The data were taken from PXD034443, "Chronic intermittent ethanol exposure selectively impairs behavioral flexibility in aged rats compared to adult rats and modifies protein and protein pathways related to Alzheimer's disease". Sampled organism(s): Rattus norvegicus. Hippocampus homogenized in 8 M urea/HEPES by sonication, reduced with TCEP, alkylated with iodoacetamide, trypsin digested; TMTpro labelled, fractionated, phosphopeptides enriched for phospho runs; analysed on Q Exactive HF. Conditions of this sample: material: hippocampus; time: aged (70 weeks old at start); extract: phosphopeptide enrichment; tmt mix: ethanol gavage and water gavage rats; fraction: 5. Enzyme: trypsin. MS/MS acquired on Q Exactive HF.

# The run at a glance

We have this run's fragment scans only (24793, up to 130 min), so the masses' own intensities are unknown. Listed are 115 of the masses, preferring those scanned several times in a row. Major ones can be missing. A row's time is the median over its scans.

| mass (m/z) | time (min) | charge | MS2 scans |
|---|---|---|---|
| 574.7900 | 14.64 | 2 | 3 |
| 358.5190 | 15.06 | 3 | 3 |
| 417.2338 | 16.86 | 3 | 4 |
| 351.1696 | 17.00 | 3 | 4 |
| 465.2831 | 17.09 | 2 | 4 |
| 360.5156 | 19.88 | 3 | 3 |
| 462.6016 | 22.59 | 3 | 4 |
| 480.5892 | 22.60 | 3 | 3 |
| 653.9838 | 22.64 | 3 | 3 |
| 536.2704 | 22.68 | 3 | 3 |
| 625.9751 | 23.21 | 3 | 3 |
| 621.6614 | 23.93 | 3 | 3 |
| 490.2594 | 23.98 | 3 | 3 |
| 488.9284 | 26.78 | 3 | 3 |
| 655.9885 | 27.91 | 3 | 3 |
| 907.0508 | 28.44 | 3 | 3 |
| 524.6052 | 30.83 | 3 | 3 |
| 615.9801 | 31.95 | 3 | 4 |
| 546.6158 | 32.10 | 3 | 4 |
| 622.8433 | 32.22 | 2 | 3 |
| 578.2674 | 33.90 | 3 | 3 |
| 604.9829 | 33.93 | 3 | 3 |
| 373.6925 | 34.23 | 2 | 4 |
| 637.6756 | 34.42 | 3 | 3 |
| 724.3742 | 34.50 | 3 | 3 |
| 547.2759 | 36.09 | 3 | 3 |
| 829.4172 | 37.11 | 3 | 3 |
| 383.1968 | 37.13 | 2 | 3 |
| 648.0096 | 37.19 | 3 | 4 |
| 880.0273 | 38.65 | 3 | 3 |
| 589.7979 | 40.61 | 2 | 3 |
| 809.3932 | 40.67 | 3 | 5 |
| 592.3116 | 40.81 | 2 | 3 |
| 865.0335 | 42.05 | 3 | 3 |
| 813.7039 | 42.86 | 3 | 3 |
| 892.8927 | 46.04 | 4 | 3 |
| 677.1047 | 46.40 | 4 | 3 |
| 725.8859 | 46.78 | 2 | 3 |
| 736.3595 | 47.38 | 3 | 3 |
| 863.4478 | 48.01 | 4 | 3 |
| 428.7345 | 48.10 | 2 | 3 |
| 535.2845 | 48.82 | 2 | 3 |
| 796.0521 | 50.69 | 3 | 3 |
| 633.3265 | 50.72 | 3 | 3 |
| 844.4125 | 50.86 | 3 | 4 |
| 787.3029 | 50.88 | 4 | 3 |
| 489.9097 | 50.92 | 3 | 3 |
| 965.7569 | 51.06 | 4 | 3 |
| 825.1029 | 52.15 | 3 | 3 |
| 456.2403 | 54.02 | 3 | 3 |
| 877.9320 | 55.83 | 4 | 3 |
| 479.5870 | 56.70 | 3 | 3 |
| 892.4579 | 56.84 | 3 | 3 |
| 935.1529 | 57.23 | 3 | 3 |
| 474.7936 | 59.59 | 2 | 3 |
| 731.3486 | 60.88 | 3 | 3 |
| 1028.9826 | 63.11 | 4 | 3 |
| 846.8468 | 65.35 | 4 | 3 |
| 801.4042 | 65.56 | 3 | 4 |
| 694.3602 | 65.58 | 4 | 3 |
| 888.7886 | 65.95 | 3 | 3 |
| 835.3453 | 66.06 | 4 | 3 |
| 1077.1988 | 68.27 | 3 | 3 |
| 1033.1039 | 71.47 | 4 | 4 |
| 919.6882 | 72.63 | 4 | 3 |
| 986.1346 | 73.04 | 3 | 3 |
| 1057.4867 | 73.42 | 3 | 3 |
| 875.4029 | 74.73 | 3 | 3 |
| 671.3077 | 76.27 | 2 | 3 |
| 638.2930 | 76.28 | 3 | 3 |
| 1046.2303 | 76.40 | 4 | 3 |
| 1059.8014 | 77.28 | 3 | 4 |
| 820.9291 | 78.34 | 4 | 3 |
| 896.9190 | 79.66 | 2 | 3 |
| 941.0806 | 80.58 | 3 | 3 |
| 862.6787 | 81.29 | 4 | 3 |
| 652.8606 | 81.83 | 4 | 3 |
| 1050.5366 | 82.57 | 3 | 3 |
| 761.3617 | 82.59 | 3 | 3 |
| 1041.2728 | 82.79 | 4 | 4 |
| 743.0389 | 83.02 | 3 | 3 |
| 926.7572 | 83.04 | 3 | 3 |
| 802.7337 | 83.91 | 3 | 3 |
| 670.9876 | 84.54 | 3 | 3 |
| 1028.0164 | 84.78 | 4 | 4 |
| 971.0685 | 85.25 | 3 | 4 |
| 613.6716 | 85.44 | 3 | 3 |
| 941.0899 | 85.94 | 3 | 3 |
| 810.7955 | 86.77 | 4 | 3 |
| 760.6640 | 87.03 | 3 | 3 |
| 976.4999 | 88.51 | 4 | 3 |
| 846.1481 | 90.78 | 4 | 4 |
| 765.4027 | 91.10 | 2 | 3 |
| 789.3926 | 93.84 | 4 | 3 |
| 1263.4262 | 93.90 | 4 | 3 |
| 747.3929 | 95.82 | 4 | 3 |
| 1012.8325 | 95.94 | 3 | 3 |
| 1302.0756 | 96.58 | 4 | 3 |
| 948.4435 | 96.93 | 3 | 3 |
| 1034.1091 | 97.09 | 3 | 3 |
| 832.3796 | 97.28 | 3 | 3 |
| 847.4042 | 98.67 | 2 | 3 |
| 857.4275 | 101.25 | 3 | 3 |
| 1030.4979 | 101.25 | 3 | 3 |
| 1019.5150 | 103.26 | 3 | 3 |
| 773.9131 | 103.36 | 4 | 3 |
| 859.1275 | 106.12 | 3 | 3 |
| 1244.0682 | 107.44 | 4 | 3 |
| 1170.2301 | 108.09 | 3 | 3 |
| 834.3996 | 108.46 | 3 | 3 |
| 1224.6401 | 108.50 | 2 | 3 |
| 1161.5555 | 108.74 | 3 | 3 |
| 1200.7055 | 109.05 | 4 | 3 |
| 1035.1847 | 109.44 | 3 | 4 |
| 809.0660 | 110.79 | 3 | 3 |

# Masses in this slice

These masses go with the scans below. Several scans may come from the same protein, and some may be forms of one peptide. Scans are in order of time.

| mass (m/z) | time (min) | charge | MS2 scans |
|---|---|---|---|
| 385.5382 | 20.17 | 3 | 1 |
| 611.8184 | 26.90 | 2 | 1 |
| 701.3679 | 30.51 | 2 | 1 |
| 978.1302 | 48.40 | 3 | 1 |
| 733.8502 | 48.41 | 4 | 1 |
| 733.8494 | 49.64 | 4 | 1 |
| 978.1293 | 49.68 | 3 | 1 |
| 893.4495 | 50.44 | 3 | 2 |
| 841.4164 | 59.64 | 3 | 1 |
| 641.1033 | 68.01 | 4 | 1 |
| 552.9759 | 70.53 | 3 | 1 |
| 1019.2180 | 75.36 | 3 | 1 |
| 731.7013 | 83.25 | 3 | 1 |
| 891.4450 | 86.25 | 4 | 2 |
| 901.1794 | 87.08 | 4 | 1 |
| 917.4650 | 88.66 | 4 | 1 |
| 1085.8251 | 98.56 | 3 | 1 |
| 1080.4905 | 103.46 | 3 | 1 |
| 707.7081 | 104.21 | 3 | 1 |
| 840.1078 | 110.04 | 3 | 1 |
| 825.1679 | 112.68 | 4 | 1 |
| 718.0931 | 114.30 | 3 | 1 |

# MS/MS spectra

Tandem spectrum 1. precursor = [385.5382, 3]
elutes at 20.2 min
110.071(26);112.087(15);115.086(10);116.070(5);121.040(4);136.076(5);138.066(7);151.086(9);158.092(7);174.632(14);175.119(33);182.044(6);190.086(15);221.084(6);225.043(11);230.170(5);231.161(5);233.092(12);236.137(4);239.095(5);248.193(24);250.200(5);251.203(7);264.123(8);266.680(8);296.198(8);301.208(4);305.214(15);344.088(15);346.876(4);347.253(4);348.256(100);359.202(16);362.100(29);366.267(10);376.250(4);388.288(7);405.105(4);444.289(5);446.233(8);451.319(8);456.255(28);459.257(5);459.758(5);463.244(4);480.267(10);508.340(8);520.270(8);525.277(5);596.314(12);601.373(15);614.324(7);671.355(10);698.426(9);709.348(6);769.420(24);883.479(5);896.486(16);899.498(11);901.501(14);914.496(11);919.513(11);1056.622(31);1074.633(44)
Assignments: a1 at 348.256, y1 at 175.119, y4 at 456.255, y3 at 359.202, b3-H3PO4 at 601.373, intact tag at 305.214, imm. R-NH3 at 112.087, a3 at 671.355, b4-H3PO4 at 698.426, b2(2+) at 266.680, y1-NH3 at 158.092, y5-H3PO4 at 525.277, b1 at 376.250
Hits:
  [TMTpro]-ARS[Phospho]PPSR, probability 99%
From: Eukaryotic translation initiation factor 4 gamma, 3 (Eif4g3, A0A0G2JY73)

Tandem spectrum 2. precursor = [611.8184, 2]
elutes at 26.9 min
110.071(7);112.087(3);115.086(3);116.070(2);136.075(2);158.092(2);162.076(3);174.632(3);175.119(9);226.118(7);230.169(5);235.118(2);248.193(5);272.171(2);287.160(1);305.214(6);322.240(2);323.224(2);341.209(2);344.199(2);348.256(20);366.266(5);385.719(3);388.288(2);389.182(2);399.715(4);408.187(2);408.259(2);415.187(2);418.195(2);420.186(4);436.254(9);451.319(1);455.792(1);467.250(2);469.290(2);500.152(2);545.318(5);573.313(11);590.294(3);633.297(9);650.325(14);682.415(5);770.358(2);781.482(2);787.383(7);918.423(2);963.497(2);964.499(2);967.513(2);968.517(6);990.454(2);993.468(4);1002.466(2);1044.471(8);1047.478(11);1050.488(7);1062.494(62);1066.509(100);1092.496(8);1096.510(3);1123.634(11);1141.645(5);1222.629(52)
Assignments: precursor at 1222.629, y5 at 650.325, b2 at 573.313, b1 at 436.254, y5-NH3 at 633.297, y1 at 175.119, y6 at 787.383, imm. H at 110.071, intact tag at 305.214, a2 at 545.318, b4(2+) at 399.715, imm. R-NH3 at 112.087, a1 at 408.259, y1-NH3 at 158.092, y3-NH3 at 408.187, y6-NH3 at 770.358, imm. Y at 136.075
Hits:
  [TMTpro]-MHPQYSR, probability 98%
From: Hexokinase-1 (Hk1, P05708)

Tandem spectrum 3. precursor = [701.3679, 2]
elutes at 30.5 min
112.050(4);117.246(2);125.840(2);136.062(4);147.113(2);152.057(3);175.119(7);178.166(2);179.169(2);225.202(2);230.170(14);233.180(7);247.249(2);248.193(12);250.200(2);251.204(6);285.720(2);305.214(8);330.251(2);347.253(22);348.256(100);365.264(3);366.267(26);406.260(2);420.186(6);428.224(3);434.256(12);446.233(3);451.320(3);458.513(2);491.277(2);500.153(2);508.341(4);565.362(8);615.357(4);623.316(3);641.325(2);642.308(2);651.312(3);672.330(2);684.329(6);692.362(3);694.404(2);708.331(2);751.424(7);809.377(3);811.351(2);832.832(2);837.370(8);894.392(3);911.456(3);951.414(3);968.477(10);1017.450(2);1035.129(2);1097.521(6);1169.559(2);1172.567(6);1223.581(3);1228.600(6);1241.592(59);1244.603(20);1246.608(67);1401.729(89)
Assignments: precursor at 1401.729, b1 at 434.256, y7 at 968.477, intact tag at 305.214, y3 at 565.362, b5 at 837.370, y5 at 751.424, y2 at 508.341, y1 at 451.320, a5 at 809.377, precursor-H2O(2+) at 692.362, b3 at 651.312, y6 at 911.456, b7 at 951.414, a3 at 623.316, b6 at 894.392, b4 at 708.331, y4 at 694.404, b2 at 491.277, a1 at 406.260
Hits:
  [TMTpro]-EGC[Carbamidomethyl]GEGGK[TMTpro], probability 90%
From: Calcium/calmodulin-dependent protein kinase kinase 1 (Camkk1, P97756)

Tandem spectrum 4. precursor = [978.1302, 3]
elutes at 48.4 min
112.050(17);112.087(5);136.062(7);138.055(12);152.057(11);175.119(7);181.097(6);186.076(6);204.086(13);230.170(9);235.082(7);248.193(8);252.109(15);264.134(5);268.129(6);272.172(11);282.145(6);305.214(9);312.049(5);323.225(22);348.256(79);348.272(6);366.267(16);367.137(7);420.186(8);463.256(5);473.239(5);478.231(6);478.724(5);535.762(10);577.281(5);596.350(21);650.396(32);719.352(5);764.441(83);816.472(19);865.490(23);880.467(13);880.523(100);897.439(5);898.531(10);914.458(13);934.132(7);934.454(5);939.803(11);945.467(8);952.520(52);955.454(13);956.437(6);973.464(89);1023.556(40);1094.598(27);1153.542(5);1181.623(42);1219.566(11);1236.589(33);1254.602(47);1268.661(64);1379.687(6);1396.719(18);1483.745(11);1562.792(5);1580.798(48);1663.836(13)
Assignments: b6 at 973.464, y7 at 764.441, y13 at 1268.661, y9 at 952.520, y16 at 1580.798, b9-H3PO4 at 1254.602, y12 at 1181.623, y10 at 1023.556, y11 at 1094.598, y8 at 865.490, y5 at 596.350, y14 at 1396.719, y17-H2O at 1663.836, b6-H2O at 955.454, y2 at 272.172, y15 at 1483.745, b7(2+) at 535.762, intact tag at 305.214, precursor-H3PO4(3+) at 945.467, y1 at 175.119, b6-H2O(2+) at 478.231, b6-NH3 at 956.437, y14-NH3 at 1379.687, b6-NH3(2+) at 478.724, imm. R-NH3 at 112.087, b8-H3PO4(2+) at 577.281, y16-H2O at 1562.792
Hits:
  [TMTpro]-NHDSSQPT[Phospho]TPSQSSAASTPAPNLPR, probability 50%
  [TMTpro]-NHDSSQPTT[Phospho]PSQSSAASTPAPNLPR, probability 45%
The peaks do not settle the modification site.
From: Multivesicular body subunit 12B (Mvb12b, A0ABK0L6V2)

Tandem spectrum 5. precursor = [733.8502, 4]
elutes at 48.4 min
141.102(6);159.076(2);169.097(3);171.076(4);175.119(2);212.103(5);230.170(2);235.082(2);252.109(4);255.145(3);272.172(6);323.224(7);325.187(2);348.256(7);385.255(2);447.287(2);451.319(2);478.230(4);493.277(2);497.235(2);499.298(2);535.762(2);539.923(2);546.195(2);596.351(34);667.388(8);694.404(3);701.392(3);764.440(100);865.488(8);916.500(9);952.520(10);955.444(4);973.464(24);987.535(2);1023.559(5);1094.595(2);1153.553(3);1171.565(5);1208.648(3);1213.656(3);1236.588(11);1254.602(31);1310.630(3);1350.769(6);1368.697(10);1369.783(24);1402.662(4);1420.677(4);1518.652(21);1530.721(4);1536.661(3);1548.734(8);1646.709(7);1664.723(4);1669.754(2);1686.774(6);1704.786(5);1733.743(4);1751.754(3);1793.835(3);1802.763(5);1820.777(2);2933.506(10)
Assignments: y7 at 764.440, y5 at 596.351, b9-H3PO4 at 1254.602, b6 at 973.464, b11-H2O at 1518.652, y9 at 952.520, y6 at 667.388, y8 at 865.488, b12-H2O at 1646.709, y2 at 272.172, PA-CO internal at 141.102, b8 at 1171.565, y10 at 1023.559, PN internal at 212.103, b12 at 1664.723, b6-H2O(2+) at 478.230, b13-H2O at 1733.743, b8-H2O at 1153.553, PA internal at 169.097, b11 at 1536.661, y2-NH3 at 255.145, b13 at 1751.754, y11 at 1094.595, PNL internal at 325.187, SA internal at 159.076, b14-H2O at 1820.777, y4 at 499.298, b7(2+) at 535.762, y1 at 175.119, PAPNL internal at 493.277, y3 at 385.255
Hits:
  [TMTpro]-NHDSSQPTT[Phospho]PSQSSAASTPAPNLPR, probability 90%
  [TMTpro]-NHDSSQPTTPS[Phospho]QSSAASTPAPNLPR, probability 5%
The peaks do not settle the modification site.
From: Multivesicular body subunit 12B (Mvb12b, A0ABK0L6V2)

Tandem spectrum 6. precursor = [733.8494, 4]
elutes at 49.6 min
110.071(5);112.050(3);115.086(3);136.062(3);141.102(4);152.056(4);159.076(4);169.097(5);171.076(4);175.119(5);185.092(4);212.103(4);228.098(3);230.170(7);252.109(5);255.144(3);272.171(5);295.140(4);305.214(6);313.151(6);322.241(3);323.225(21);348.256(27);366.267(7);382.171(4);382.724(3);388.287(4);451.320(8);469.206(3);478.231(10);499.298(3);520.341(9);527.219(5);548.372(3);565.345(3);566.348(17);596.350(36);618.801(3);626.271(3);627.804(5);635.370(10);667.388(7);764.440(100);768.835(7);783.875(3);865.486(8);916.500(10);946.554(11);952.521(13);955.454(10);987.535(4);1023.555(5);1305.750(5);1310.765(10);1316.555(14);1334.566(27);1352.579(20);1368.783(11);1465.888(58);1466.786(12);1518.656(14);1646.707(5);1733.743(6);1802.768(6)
Same precursor as scan 5. A modification may sit on another residue here, which would move the fragments between the two sites. Recurring here: scan 5's y2, y4, y5, y6, y7, y8, y9 and y10.
Assignments: y7 at 764.440, y5 at 596.350, b9-H2O at 1334.566, b9 at 1352.579, b11-H2O at 1518.656, y9 at 952.521, b6-H3PO4 at 955.454, b6-H3PO4(2+) at 478.231, y8 at 865.486, y6 at 667.388, b11(2+) at 768.835, SQP internal at 313.151, b13-H2O at 1733.743, intact tag at 305.214, y2 at 272.171, PA internal at 169.097, y1 at 175.119, y10 at 1023.555, b6(2+) at 527.219, imm. H at 110.071, b12-H2O at 1646.707, b9-H3PO4(2+) at 627.804, PA-CO internal at 141.102, PN internal at 212.103, PS internal at 185.092, SA internal at 159.076, SQP-H2O internal at 295.140, y7(2+) at 382.724, y4 at 499.298, y2-NH3 at 255.144, b8(2+) at 626.271, b12-H3PO4(2+) at 783.875
Hits:
  [TMTpro]-NHDS[Phospho]SQPTTPSQSSAASTPAPNLPR, probability 55%
  [TMTpro]-NHDSS[Phospho]QPTTPSQSSAASTPAPNLPR, probability 40%
The peaks do not settle the modification site.
From: Multivesicular body subunit 12B (Mvb12b, A0ABK0L6V2)

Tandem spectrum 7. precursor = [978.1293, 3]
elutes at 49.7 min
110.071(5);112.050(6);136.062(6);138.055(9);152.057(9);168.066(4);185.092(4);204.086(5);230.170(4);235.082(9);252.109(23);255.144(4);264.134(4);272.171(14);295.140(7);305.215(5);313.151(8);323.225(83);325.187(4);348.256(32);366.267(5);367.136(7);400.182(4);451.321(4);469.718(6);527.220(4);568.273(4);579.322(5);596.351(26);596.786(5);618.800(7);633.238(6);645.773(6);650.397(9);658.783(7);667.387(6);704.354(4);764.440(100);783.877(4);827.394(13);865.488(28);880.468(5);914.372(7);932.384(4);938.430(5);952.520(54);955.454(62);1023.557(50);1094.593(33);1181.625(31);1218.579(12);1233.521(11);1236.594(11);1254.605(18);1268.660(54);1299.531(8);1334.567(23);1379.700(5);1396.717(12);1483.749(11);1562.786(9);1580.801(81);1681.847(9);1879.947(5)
The same neutral mass as scan 5, at another charge. A modification may sit on another residue here, which would move the fragments between the two sites. Shared peaks include scan 5's y2, y5, y6, y7, y8, y9, y10 and y11.
Assignments: y7 at 764.440, y16 at 1580.801, b6-H3PO4 at 955.454, y9 at 952.520, y13 at 1268.660, y10 at 1023.557, y11 at 1094.593, y12 at 1181.625, y8 at 865.488, y5 at 596.351, b9-H2O at 1334.567, b9-H3PO4 at 1254.605, y2 at 272.171, b5-H3PO4 at 827.394, y14 at 1396.717, b8-H2O at 1233.521, y15 at 1483.749, y17 at 1681.847, y16-H2O at 1562.786, SQP internal at 313.151, SQP-H2O internal at 295.140, y6 at 667.387, imm. H at 110.071, y19 at 1879.947, y14-NH3 at 1379.700, intact tag at 305.215, y5-NH3 at 579.322, y2-NH3 at 255.144, b12-H3PO4(2+) at 783.877, PSQS internal at 400.182, PS internal at 185.092, b6(2+) at 527.220, PNL internal at 325.187
Hits:
  [TMTpro]-NHDS[Phospho]SQPTTPSQSSAASTPAPNLPR, probability 60%
  [TMTpro]-NHDSS[Phospho]QPTTPSQSSAASTPAPNLPR, probability 40%
The peaks do not settle the modification site.
From: Multivesicular body subunit 12B (Mvb12b, A0ABK0L6V2)

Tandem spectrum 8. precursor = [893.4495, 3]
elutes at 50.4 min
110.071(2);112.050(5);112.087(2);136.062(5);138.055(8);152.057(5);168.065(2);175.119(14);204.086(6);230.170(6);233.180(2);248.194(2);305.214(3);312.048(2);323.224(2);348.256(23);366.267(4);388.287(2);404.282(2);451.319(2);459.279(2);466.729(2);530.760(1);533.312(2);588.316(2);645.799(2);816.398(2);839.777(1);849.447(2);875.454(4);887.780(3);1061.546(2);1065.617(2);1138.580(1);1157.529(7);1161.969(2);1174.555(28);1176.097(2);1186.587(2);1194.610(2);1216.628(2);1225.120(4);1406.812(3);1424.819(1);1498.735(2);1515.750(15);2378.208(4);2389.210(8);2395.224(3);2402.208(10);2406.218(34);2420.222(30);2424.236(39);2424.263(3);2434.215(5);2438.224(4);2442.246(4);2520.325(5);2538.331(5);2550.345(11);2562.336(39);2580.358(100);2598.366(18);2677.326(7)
Assignments: y9 at 1174.555, y12 at 1515.750, y1 at 175.119, y9-NH3 at 1157.529, intact tag at 305.214, b8-H3PO4 at 1406.812, precursor-NH3(3+) at 887.780, imm. R-NH3 at 112.087, b5-H3PO4 at 1065.617, y3 at 459.279, y7(2+) at 466.729, y12-NH3 at 1498.735, b14-H3PO4(2+) at 1061.546, b5-H3PO4(2+) at 533.312, y4 at 588.316, y8(2+) at 530.760
Hits:
  [TMTpro]-GS[Phospho]SK[TMTpro]DLLDNQSQEEQRR, probability 50%
  [TMTpro]-GSS[Phospho]K[TMTpro]DLLDNQSQEEQRR, probability 40%
The peaks do not settle the modification site.
From: Eukaryotic translation initiation factor 4 gamma, 3 (Eif4g3, A0A0G2JY73)

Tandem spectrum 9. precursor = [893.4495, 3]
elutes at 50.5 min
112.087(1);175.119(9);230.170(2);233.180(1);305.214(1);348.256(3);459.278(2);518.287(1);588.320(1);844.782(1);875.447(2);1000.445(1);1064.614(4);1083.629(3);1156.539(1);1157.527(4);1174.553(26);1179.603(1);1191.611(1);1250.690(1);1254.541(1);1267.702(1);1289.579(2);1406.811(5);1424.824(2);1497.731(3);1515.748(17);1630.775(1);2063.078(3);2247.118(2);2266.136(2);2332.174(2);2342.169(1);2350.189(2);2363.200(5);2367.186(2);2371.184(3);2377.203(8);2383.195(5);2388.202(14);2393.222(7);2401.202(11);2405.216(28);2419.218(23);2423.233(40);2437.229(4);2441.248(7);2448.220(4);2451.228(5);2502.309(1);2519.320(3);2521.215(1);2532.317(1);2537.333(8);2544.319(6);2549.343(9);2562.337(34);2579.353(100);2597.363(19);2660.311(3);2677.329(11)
Assignments: y9 at 1174.553, y12 at 1515.748, y1 at 175.119, b8-H3PO4 at 1406.811, y9-NH3 at 1157.527, y12-H2O at 1497.731, y14 at 2063.078, y10 at 1289.579, y3 at 459.278, y13 at 1630.775, b3-H3PO4 at 518.287, y9-H2O at 1156.539, y4 at 588.320, imm. R-NH3 at 112.087, intact tag at 305.214
Hits:
  [TMTpro]-GS[Phospho]SK[TMTpro]DLLDNQSQEEQRR, probability 50%
  [TMTpro]-GSS[Phospho]K[TMTpro]DLLDNQSQEEQRR, probability 45%
The peaks do not settle the modification site.
From: Eukaryotic translation initiation factor 4 gamma, 3 (Eif4g3, A0A0G2JY73)

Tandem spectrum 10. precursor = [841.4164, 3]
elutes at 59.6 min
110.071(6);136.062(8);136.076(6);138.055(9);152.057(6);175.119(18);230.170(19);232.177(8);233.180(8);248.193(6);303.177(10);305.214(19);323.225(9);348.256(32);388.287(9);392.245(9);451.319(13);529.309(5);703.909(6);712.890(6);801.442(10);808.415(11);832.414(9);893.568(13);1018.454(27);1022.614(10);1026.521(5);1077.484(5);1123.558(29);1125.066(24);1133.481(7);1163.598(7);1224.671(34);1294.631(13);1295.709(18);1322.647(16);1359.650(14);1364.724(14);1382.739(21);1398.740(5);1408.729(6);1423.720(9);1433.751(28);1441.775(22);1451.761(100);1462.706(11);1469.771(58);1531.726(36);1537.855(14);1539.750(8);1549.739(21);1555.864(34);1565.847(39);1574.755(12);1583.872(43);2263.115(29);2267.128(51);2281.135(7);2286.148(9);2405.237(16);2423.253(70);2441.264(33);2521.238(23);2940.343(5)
Assignments: y8 at 1018.454, intact tag at 305.214, y1 at 175.119, y11 at 1359.650, y2 at 303.177, y9 at 1133.481, b5 at 1163.598, b8-H3PO4(2+) at 703.909
Hits:
  [TMTpro]-GS[Phospho]SK[TMTpro]DLLDNQSQEEQR, probability 50%
  [TMTpro]-GSS[Phospho]K[TMTpro]DLLDNQSQEEQR, probability 40%
The peaks do not settle the modification site.
From: Eukaryotic translation initiation factor 4 gamma, 3 (Eif4g3, A0A0G2JY73)

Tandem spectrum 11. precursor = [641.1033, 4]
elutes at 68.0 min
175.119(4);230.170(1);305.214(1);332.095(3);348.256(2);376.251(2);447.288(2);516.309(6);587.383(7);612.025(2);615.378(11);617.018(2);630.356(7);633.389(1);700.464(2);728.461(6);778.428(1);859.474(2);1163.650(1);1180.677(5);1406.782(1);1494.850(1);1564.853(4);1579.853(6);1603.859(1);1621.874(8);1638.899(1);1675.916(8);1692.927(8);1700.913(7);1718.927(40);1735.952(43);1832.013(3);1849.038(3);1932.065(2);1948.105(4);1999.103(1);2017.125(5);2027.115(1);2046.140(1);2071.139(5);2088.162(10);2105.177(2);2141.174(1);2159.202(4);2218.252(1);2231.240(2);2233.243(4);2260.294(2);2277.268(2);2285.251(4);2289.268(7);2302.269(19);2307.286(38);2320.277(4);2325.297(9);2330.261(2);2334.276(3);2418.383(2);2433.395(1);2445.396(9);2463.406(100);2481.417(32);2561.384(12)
Assignments: y17 at 1735.952, y17-NH3 at 1718.927, precursor at 2561.384, b4-H3PO4 at 615.378, y21-H3PO4 at 2088.162, y16-NH3 at 1621.874, y6 at 630.356, b5-H3PO4 at 728.461, b3-H3PO4 at 516.309, y20-H3PO4 at 2017.125, y11 at 1180.677, y1 at 175.119, y19 at 1948.105, y15-NH3 at 1564.853, y18 at 1849.038, y18-NH3 at 1832.013, b1 at 376.251, y17-H2O(2+) at 859.474, y18(3+) at 617.018, b2 at 447.288, a1 at 348.256, intact tag at 305.214, y16 at 1638.899, y13-NH3 at 1406.782, y14 at 1494.850, b20-H3PO4 at 2218.252, y11-NH3 at 1163.650
Hits:
  [TMTpro]-AAS[Phospho]VIPGSASRPTPVRPSLSAR, probability 99%
From: Calcium/calmodulin-dependent protein kinase kinase 1 (Camkk1, P97756)

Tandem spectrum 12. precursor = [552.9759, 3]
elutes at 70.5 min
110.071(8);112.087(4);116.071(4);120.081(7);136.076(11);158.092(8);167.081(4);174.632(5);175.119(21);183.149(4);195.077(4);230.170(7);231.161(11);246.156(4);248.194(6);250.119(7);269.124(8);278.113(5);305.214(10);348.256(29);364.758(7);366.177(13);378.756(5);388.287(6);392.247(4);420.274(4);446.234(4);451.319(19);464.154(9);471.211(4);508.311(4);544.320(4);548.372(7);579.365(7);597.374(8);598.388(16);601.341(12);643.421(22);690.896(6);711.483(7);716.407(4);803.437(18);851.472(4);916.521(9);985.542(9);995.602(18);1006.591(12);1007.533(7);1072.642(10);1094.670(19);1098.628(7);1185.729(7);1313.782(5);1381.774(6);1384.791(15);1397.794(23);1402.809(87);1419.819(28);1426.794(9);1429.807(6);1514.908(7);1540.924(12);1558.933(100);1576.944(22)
Assignments: b3-H3PO4 at 643.421, y1 at 175.119, y8 at 803.437, y6 at 601.341, b1(2+) at 231.161, b8-H3PO4 at 1072.642, intact tag at 305.214, y10-H3PO4 at 985.542, y9 at 916.521, y1-NH3 at 158.092, y11-H3PO4 at 1098.628, b9-H3PO4 at 1185.729, b4-H3PO4(2+) at 378.756, b10-H3PO4 at 1313.782, imm. R-NH3 at 112.087, y5 at 544.320, b7-H3PO4(2+) at 508.311, y2 at 246.156
Hits:
  [TMTpro]-RLS[Phospho]LTTGGIQAR, probability 99%
From: Breast cancer anti-estrogen resistance protein 3 homolog (Bcar3, D3ZAZ5)

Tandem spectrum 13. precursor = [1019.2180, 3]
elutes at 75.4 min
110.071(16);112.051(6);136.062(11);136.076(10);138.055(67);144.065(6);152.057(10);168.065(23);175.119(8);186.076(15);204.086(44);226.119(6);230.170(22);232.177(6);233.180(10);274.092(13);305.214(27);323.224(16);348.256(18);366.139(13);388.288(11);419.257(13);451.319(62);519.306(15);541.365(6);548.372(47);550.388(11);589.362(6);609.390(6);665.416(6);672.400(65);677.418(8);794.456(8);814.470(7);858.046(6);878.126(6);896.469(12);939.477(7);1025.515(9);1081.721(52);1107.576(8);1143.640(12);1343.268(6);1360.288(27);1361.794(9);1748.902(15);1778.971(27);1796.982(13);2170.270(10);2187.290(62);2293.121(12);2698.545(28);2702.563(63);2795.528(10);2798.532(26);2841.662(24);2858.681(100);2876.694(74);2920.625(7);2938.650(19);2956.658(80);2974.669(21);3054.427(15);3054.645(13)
Assignments: b4-H3PO4 at 672.400, y1 at 451.319, y4 at 1081.721, intact tag at 305.214, b1 at 419.257, y15(2+) at 1143.640, y4(2+) at 541.365, b3 at 589.362, y10-H3PO4(2+) at 858.046
Hits:
  [TMTpro]-NLGT[Phospho]PTSSTPRPSIT[Phospho]PTK[TMTpro]K[TMTpro], probability 65%
  [TMTpro]-NLGT[Phospho]PTSSTPRPS[Phospho]ITPTK[TMTpro]K[TMTpro], probability 15%
The peaks do not settle the modification site.
From: C2CD2-like (C2cd2l, F7EUW3), if the peptide is right

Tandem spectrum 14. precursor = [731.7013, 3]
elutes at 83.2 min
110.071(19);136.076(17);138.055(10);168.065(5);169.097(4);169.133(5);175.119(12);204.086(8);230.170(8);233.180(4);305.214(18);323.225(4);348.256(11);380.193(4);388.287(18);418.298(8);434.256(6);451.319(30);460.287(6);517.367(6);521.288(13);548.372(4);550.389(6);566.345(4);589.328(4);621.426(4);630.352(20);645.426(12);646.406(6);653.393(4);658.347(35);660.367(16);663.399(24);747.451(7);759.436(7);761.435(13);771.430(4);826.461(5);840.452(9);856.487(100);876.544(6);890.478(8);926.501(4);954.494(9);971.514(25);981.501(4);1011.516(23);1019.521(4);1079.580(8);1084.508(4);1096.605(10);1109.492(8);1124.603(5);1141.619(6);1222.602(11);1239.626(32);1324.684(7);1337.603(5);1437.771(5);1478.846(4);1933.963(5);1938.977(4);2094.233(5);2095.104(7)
Assignments: y8 at 856.487, b3 at 658.347, b9-H3PO4 at 1239.626, y9 at 971.514, b7-H3PO4 at 1011.516, a3 at 630.352, imm. H at 110.071, intact tag at 305.214, y6 at 660.367, b2 at 521.288, y1 at 175.119, b6-H3PO4 at 954.494, b5-H3PO4 at 840.452, b7 at 1109.492, y13-H3PO4 at 1324.684, y7 at 759.436, y4 at 460.287, y11 at 1141.619, b1 at 434.256, b9 at 1337.603, b8-H3PO4 at 1124.603, y14-H3PO4 at 1437.771, y5 at 589.328, b4 at 771.430
Hits:
  [TMTpro]-ESHLS[Phospho]NGLDPVAETAIR, probability 99%
From: C2CD2-like (C2cd2l, F7EUW3)

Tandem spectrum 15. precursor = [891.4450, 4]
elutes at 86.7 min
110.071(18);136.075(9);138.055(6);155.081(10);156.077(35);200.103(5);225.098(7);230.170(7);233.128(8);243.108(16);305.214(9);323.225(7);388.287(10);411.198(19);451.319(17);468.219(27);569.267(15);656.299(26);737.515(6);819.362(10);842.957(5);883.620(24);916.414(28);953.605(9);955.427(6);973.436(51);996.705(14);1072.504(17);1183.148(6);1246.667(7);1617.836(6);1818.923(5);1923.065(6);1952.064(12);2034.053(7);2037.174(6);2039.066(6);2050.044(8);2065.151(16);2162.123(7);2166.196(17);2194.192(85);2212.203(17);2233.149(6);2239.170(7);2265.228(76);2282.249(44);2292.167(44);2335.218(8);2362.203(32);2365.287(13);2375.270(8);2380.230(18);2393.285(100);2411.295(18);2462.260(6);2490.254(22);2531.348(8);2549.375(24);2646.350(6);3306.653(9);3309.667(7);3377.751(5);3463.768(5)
Assignments: b16-H3PO4 at 2393.285, b14-H3PO4 at 2194.192, b15-H3PO4 at 2265.228, y10 at 973.436, b14 at 2292.167, y1 at 156.077, y9 at 916.414, y5 at 468.219, y7 at 656.299, b18-H3PO4 at 2549.375, y4 at 411.198, imm. H at 110.071, y11 at 1072.504, b13-H3PO4 at 2065.151, y2 at 243.108, y6 at 569.267, b12-H3PO4 at 1952.064, y8 at 819.362, GP internal at 155.081, b3-H3PO4 at 953.605, intact tag at 305.214, imm. Y at 136.075, b12 at 2050.044, y2-H2O at 225.098, b1 at 737.515, y10-H2O at 955.427, AQ internal at 200.103
Hits:
  [TMTpro]-K[TMTpro]FS[Phospho]LQERPAGSC[Carbamidomethyl]LEAQVGPYSTGPASH, probability 85%
  [TMTpro]-K[TMTpro]FSLQERPAGS[Phospho]C[Carbamidomethyl]LEAQVGPYSTGPASH, probability 15%
The peaks do not settle the modification site.
From: Calcium/calmodulin-dependent protein kinase kinase 1 (Camkk1, P97756)

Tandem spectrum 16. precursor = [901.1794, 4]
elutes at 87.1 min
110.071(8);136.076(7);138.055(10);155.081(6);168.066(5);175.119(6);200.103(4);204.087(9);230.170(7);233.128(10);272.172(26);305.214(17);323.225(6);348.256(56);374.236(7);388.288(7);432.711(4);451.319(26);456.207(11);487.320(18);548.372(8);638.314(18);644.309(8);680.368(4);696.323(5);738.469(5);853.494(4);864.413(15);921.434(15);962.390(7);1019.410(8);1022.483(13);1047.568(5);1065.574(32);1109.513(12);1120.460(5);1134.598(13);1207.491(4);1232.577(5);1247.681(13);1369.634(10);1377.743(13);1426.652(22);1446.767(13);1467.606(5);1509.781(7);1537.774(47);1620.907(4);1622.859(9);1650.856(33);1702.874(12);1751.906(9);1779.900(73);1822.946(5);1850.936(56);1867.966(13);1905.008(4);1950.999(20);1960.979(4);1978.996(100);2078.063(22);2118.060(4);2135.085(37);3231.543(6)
Assignments: b15 at 1978.996, b13 at 1779.900, b14 at 1850.936, b11 at 1537.774, b17 at 2135.085, b12 at 1650.856, y2 at 272.172, b16 at 2078.063, y14-H3PO4 at 1426.652, a15 at 1950.999, intact tag at 305.214, y9-H3PO4 at 921.434, y8-H3PO4 at 864.413, b10 at 1377.743, y10-H3PO4 at 1022.483, y11-H3PO4 at 1109.513, y13-H3PO4 at 1369.634, a13 at 1751.906, a12 at 1622.859, y9 at 1019.410, imm. H at 110.071, a11 at 1509.781, y8 at 962.390, imm. Y at 136.076, GP internal at 155.081, y1 at 175.119, y10 at 1120.460, y13 at 1467.606, a14 at 1822.946, y6-H3PO4 at 696.323, b15-H2O at 1960.979, AQ internal at 200.103, b10-H2O(2+) at 680.368, y8-H3PO4(2+) at 432.711, y11 at 1207.491, b17-NH3 at 2118.060
Hits:
  [TMTpro]-FSLQERPAGSC[Carbamidomethyl]LEAQVGPYSTGPASHMS[Phospho]PR, probability 80%
  [TMTpro]-FSLQERPAGSC[Carbamidomethyl]LEAQVGPYSTGPAS[Phospho]HMSPR, probability 15%
The peaks do not settle the modification site.
From: Calcium/calmodulin-dependent protein kinase kinase 1 (Camkk1, P97756)

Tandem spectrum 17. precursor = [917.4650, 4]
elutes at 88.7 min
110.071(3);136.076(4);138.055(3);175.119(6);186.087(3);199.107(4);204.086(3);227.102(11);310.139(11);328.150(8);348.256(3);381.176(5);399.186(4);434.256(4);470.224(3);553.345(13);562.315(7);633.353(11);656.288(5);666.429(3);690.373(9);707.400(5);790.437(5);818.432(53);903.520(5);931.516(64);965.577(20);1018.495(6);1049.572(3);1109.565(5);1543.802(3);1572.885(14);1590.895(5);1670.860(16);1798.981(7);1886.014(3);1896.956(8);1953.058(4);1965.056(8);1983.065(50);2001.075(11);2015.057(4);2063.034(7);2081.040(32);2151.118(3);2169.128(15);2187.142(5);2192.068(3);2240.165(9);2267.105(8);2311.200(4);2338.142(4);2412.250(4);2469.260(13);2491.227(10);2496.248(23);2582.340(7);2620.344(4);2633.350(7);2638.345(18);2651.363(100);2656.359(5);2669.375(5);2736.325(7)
Assignments: b6 at 931.516, b5 at 818.432, y19-H3PO4 at 1983.065, y19 at 2081.040, y9 at 965.577, y26-H3PO4 at 2638.345, y15 at 1670.860, y21-H3PO4 at 2169.128, y15-H3PO4 at 1572.885, y5 at 553.345, PE internal at 227.102, PET-H2O internal at 310.139, b3 at 633.353, b4 at 690.373, y22-H3PO4 at 2240.165, y21 at 2267.105, PET internal at 328.150, y17 at 1896.956, b2 at 562.315, y17-H3PO4 at 1798.981, y26 at 2736.325, y19-H2O at 2063.034, y1 at 175.119, a5 at 790.437, a6 at 903.520, y22 at 2338.142, y23-H3PO4 at 2311.200, PT internal at 199.107, PETA internal at 399.186, y24-H3PO4 at 2412.250, b1 at 434.256, PETAA internal at 470.224, y18-H3PO4 at 1886.014, GQ internal at 186.087, y6 at 666.429, y20-H2O at 2192.068
Hits:
  [TMTpro]-EQAGQIPETAAGEPSPEPPRTSS[Phospho]PTTLPPLAR, probability 75%
  [TMTpro]-EQAGQIPETAAGEPSPEPPRTS[Phospho]SPTTLPPLAR, probability 15%
  [TMTpro]-EQAGQIPETAAGEPSPEPPRT[Phospho]SSPTTLPPLAR, probability 5%
The peaks do not settle the modification site.
From: Eukaryotic translation initiation factor 4 gamma, 3 (Eif4g3, A0A0G2JY73)

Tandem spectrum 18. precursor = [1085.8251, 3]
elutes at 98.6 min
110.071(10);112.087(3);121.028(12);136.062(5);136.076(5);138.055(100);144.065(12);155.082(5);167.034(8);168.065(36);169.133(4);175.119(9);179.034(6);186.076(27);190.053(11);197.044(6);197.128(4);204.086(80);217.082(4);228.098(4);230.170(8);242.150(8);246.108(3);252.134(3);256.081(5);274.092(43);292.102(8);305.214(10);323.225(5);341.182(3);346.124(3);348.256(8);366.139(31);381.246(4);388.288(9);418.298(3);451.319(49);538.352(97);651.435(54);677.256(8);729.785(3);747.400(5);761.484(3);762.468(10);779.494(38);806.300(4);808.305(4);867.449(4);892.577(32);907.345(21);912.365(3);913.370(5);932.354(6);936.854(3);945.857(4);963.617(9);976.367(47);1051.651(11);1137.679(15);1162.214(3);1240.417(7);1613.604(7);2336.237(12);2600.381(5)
Assignments: y2 at 538.352, y3 at 651.435, y1 at 451.319, b8-H3PO4 at 976.367, y4 at 779.494, y5 at 892.577, b7 at 907.345, y8 at 1137.679, b1 at 190.053, y4-NH3 at 762.468, intact tag at 305.214, y6 at 963.617, b5 at 677.256, LQ internal at 242.150, b10-H2O at 1240.417, y4-H2O(2+) at 381.246, SE internal at 217.082, b6 at 806.300, SSA-H2O internal at 228.098, imm. R-NH3 at 112.087, SSA internal at 246.108, SEE internal at 346.124, y4-H2O at 761.484
Hits:
  [Acetyl]-M[Oxidation]EDSRETS[Phospho]PSSNNSSEELSSALQLSK[TMTpro], probability 80%
From: N-terminal EF-hand calcium-binding protein 1 (Necab1, Q9ESB5), if the peptide is right

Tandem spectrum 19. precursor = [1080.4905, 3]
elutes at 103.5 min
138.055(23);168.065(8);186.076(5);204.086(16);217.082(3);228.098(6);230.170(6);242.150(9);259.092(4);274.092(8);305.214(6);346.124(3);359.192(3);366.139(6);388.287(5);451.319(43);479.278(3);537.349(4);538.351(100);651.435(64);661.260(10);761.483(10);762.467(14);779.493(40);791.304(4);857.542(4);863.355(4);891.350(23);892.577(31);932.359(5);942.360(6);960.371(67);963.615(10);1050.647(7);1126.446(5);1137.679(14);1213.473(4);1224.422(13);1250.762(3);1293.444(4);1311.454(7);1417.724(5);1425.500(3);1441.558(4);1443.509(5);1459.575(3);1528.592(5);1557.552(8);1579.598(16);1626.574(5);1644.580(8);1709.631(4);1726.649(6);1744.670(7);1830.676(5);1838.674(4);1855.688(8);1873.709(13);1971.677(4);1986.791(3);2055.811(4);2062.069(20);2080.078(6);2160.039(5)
Assignments: y2 at 538.351, b8-H3PO4 at 960.371, y3 at 651.435, y1 at 451.319, y4 at 779.493, y5 at 892.577, b7 at 891.350, y4-NH3 at 762.467, y8 at 1137.679, b10-H2O at 1224.422, b5 at 661.260, y6 at 963.615, y4-H2O at 761.483, LQ internal at 242.150, b14 at 1644.580, b13 at 1557.552, y7 at 1050.647, b11-H2O at 1311.454, intact tag at 305.214, b14-H2O at 1626.574, b12 at 1443.509, a7 at 863.355, b17-H2O at 1971.677, EE internal at 259.092, SE internal at 217.082, y9 at 1250.762, b13-H3PO4 at 1459.575, SEE internal at 346.124, LSSA internal at 359.192, b12-H2O at 1425.500
Hits:
  [Acetyl]-MEDSRETS[Phospho]PSSNNSSEELSSALQLSK[TMTpro], probability 95%
From: N-terminal EF-hand calcium-binding protein 1 (Necab1, Q9ESB5)

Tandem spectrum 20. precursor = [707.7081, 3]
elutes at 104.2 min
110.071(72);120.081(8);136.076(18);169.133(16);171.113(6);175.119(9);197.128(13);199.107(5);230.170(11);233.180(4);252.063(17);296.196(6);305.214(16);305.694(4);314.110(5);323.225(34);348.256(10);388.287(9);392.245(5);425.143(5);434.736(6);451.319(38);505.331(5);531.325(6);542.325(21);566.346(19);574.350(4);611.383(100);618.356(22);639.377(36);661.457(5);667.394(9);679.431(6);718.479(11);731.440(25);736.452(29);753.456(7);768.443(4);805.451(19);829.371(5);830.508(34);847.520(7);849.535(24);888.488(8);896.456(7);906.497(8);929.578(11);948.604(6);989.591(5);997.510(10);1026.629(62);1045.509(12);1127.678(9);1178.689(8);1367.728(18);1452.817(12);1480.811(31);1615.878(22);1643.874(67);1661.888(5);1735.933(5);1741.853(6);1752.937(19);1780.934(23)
Assignments: y10 at 1026.629, b4-H3PO4 at 639.377, y8 at 830.508, y7 at 731.440, y6 at 618.356, b3-H3PO4 at 542.325, y13-NH3 at 1367.728, intact tag at 305.214, y9 at 929.578, b7-H3PO4 at 997.510, y1 at 175.119, y11 at 1127.678, b6-H3PO4 at 896.456, PVV internal at 296.196, y5 at 531.325
Hits:
  [TMTpro]-PAS[Phospho]PPC[Carbamidomethyl]TPVVLSATIAR, probability 99%
From: Eukaryotic translation initiation factor 4 gamma, 3 (Eif4g3, A0A0G2JY73)

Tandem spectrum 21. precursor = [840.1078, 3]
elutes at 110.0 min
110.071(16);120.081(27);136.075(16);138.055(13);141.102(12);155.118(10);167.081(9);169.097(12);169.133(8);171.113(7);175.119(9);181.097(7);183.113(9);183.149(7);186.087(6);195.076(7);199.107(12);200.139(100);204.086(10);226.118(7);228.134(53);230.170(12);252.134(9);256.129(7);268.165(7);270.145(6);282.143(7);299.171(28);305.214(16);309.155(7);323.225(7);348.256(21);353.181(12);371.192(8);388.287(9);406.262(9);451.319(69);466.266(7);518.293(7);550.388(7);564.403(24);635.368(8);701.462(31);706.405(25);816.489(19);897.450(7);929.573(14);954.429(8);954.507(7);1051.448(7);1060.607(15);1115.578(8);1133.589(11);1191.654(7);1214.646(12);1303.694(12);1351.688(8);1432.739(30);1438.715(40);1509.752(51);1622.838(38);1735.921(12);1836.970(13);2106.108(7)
Assignments: none
Hits: no peptide assigned

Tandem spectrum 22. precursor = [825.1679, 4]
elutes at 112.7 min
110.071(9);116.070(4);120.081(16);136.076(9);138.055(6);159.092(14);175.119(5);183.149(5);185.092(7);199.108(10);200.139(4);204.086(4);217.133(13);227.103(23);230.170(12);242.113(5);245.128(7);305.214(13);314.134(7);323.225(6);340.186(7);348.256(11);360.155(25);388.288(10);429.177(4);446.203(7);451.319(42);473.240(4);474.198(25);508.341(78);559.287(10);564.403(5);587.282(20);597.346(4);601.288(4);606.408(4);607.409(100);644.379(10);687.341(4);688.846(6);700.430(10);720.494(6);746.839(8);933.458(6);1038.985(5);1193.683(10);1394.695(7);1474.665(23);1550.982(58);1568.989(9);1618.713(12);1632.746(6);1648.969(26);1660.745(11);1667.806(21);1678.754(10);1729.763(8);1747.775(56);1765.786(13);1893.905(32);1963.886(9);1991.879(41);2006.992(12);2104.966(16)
Assignments: y3 at 607.409, y2 at 508.341, b13-H2O at 1747.775, y1 at 451.319, b15 at 1991.879, b15-H3PO4 at 1893.905, PFDN internal at 474.198, PFD internal at 360.155, b11-H2O at 1474.665, PE internal at 227.103, b13-H3PO4 at 1667.806, PFDNI internal at 587.282, imm. F at 120.081, b16 at 2104.966, imm. W at 159.092, intact tag at 305.214, b13 at 1765.786, PF-CO internal at 217.133, b16-H3PO4 at 2006.992, b12-H2O at 1660.745, b12 at 1678.754, y8 at 1193.683, b3-H2O at 644.379, PE-CO internal at 199.108, a15 at 1963.886, b11(2+) at 746.839, PF internal at 245.128, SPE internal at 314.134, SP internal at 185.092, PEL internal at 340.186, b11-H3PO4 at 1394.695, y4 at 720.494, b8-H2O(2+) at 601.288, LPFD internal at 473.240, y8(2+) at 597.346
Hits:
  [TMTpro]-RNSGATFT[Phospho]EGSWSPELPFDNIVGK[TMTpro], probability 40%
  [TMTpro]-RNSGAT[Phospho]FTEGSWSPELPFDNIVGK[TMTpro], probability 30%
  [TMTpro]-RNS[Phospho]GATFTEGSWSPELPFDNIVGK[TMTpro], probability 15%
  [TMTpro]-RNSGATFTEGS[Phospho]WSPELPFDNIVGK[TMTpro], probability 10%
The peaks do not settle the modification site.
From: Adenylate cyclase type 8 (Adcy8, P40146)

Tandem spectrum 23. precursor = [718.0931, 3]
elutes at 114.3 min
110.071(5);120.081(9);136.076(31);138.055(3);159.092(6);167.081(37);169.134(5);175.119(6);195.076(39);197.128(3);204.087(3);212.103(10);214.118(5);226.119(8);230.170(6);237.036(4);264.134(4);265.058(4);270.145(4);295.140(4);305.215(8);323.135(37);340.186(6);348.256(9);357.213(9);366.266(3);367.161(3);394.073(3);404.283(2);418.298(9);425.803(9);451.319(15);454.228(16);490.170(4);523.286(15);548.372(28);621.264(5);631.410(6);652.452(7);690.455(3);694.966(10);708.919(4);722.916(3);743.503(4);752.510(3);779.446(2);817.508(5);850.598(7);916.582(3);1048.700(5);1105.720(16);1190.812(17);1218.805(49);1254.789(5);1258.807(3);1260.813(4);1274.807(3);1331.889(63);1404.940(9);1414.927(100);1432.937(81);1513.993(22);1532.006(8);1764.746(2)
Assignments: b8-H2O at 1414.927, b8 at 1432.937, b7 at 1331.889, b6 at 1218.805, b9-H2O at 1513.993, a6 at 1190.812, b5 at 1105.720, y5-H3PO4 at 523.286, b2(2+) at 425.803, a8 at 1404.940, b1 at 418.298, y3 at 357.213, b9 at 1532.006, intact tag at 305.215, PQ internal at 226.119, b2 at 850.598, y3-NH3 at 340.186, K[TMTpro]PT internal at 631.410, b4 at 1048.700, VP-CO internal at 169.134, y5 at 621.264, PS[Phospho] internal at 265.058, PS[Phospho]PQ internal at 490.170, VP internal at 197.128
Hits:
  [TMTpro]-IK[TMTpro]PTGLLTVPS[Phospho]PQI, probability 99%
From: TBC1 domain containing kinase (Tbck, A0ABK0M685)

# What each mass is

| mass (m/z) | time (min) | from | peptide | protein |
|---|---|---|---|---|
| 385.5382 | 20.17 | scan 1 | [TMTpro]-ARS[Phospho]PPSR | Eif4g3 |
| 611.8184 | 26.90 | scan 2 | [TMTpro]-MHPQYSR | Hk1 |
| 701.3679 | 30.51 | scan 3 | [TMTpro]-EGC[Carbamidomethyl]GEGGK[TMTpro] | Camkk1 |
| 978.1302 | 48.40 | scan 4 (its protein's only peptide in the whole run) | [TMTpro]-NHDSSQPT[Phospho]TPSQSSAASTPAPNLPR (site uncertain) | Mvb12b (rests on one peptide) |
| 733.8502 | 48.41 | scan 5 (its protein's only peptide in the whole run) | [TMTpro]-NHDSSQPTT[Phospho]PSQSSAASTPAPNLPR (site uncertain) | Mvb12b (rests on one peptide) |
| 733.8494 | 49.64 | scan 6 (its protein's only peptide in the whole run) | [TMTpro]-NHDS[Phospho]SQPTTPSQSSAASTPAPNLPR (site uncertain) | Mvb12b (rests on one peptide) |
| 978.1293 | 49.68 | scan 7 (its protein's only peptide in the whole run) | [TMTpro]-NHDS[Phospho]SQPTTPSQSSAASTPAPNLPR (site uncertain) | Mvb12b (rests on one peptide) |
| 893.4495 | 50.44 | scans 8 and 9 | [TMTpro]-GS[Phospho]SK[TMTpro]DLLDNQSQEEQRR (site uncertain) | Eif4g3 |
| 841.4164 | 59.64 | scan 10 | [TMTpro]-GS[Phospho]SK[TMTpro]DLLDNQSQEEQR (site uncertain) | Eif4g3 |
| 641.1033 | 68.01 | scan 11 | [TMTpro]-AAS[Phospho]VIPGSASRPTPVRPSLSAR | Camkk1 |
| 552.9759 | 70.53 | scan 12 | [TMTpro]-RLS[Phospho]LTTGGIQAR | Bcar3 |
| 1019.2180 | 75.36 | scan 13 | [TMTpro]-NLGT[Phospho]PTSSTPRPSIT[Phospho]PTK[TMTpro]K[TMTpro] (uncertain) | C2cd2l, if the peptide is right |
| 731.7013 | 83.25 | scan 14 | [TMTpro]-ESHLS[Phospho]NGLDPVAETAIR | C2cd2l |
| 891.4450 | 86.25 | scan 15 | [TMTpro]-K[TMTpro]FS[Phospho]LQERPAGSC[Carbamidomethyl]LEAQVGPYSTGPASH (site uncertain) | Camkk1 |
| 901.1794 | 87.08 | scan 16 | [TMTpro]-FSLQERPAGSC[Carbamidomethyl]LEAQVGPYSTGPASHMS[Phospho]PR (site uncertain) | Camkk1 |
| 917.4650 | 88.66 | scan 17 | [TMTpro]-EQAGQIPETAAGEPSPEPPRTSS[Phospho]PTTLPPLAR (site uncertain) | Eif4g3 |
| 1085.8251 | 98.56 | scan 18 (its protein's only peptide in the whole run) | [Acetyl]-M[Oxidation]EDSRETS[Phospho]PSSNNSSEELSSALQLSK[TMTpro] (uncertain) | Necab1, if the peptide is right (rests on one peptide) |
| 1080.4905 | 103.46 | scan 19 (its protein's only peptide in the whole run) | [Acetyl]-MEDSRETS[Phospho]PSSNNSSEELSSALQLSK[TMTpro] | Necab1 (rests on one peptide) |
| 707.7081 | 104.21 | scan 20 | [TMTpro]-PAS[Phospho]PPC[Carbamidomethyl]TPVVLSATIAR | Eif4g3 |
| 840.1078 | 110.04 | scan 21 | unknown | - |
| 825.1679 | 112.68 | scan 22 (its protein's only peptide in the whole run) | [TMTpro]-RNSGATFT[Phospho]EGSWSPELPFDNIVGK[TMTpro] (site uncertain) | Adcy8 (rests on one peptide) |
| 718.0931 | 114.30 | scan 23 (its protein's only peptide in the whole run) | [TMTpro]-IK[TMTpro]PTGLLTVPS[Phospho]PQI | Tbck (rests on one peptide) |

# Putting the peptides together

- Scans 1, 8, 9, 10, 17 and 20: 5 peptides of Eukaryotic translation initiation factor 4 gamma, 3 (Eif4g3, A0A0G2JY73). These scans cover residues 7-13, 300-331, 473-489 and 1184-1200 of its 1614 residues.
- Scans 3, 11, 15 and 16: 4 peptides of Calcium/calmodulin-dependent protein kinase kinase 1 (Camkk1, P97756). These scans cover residues 50-102 and 484-491 of its 505 residues.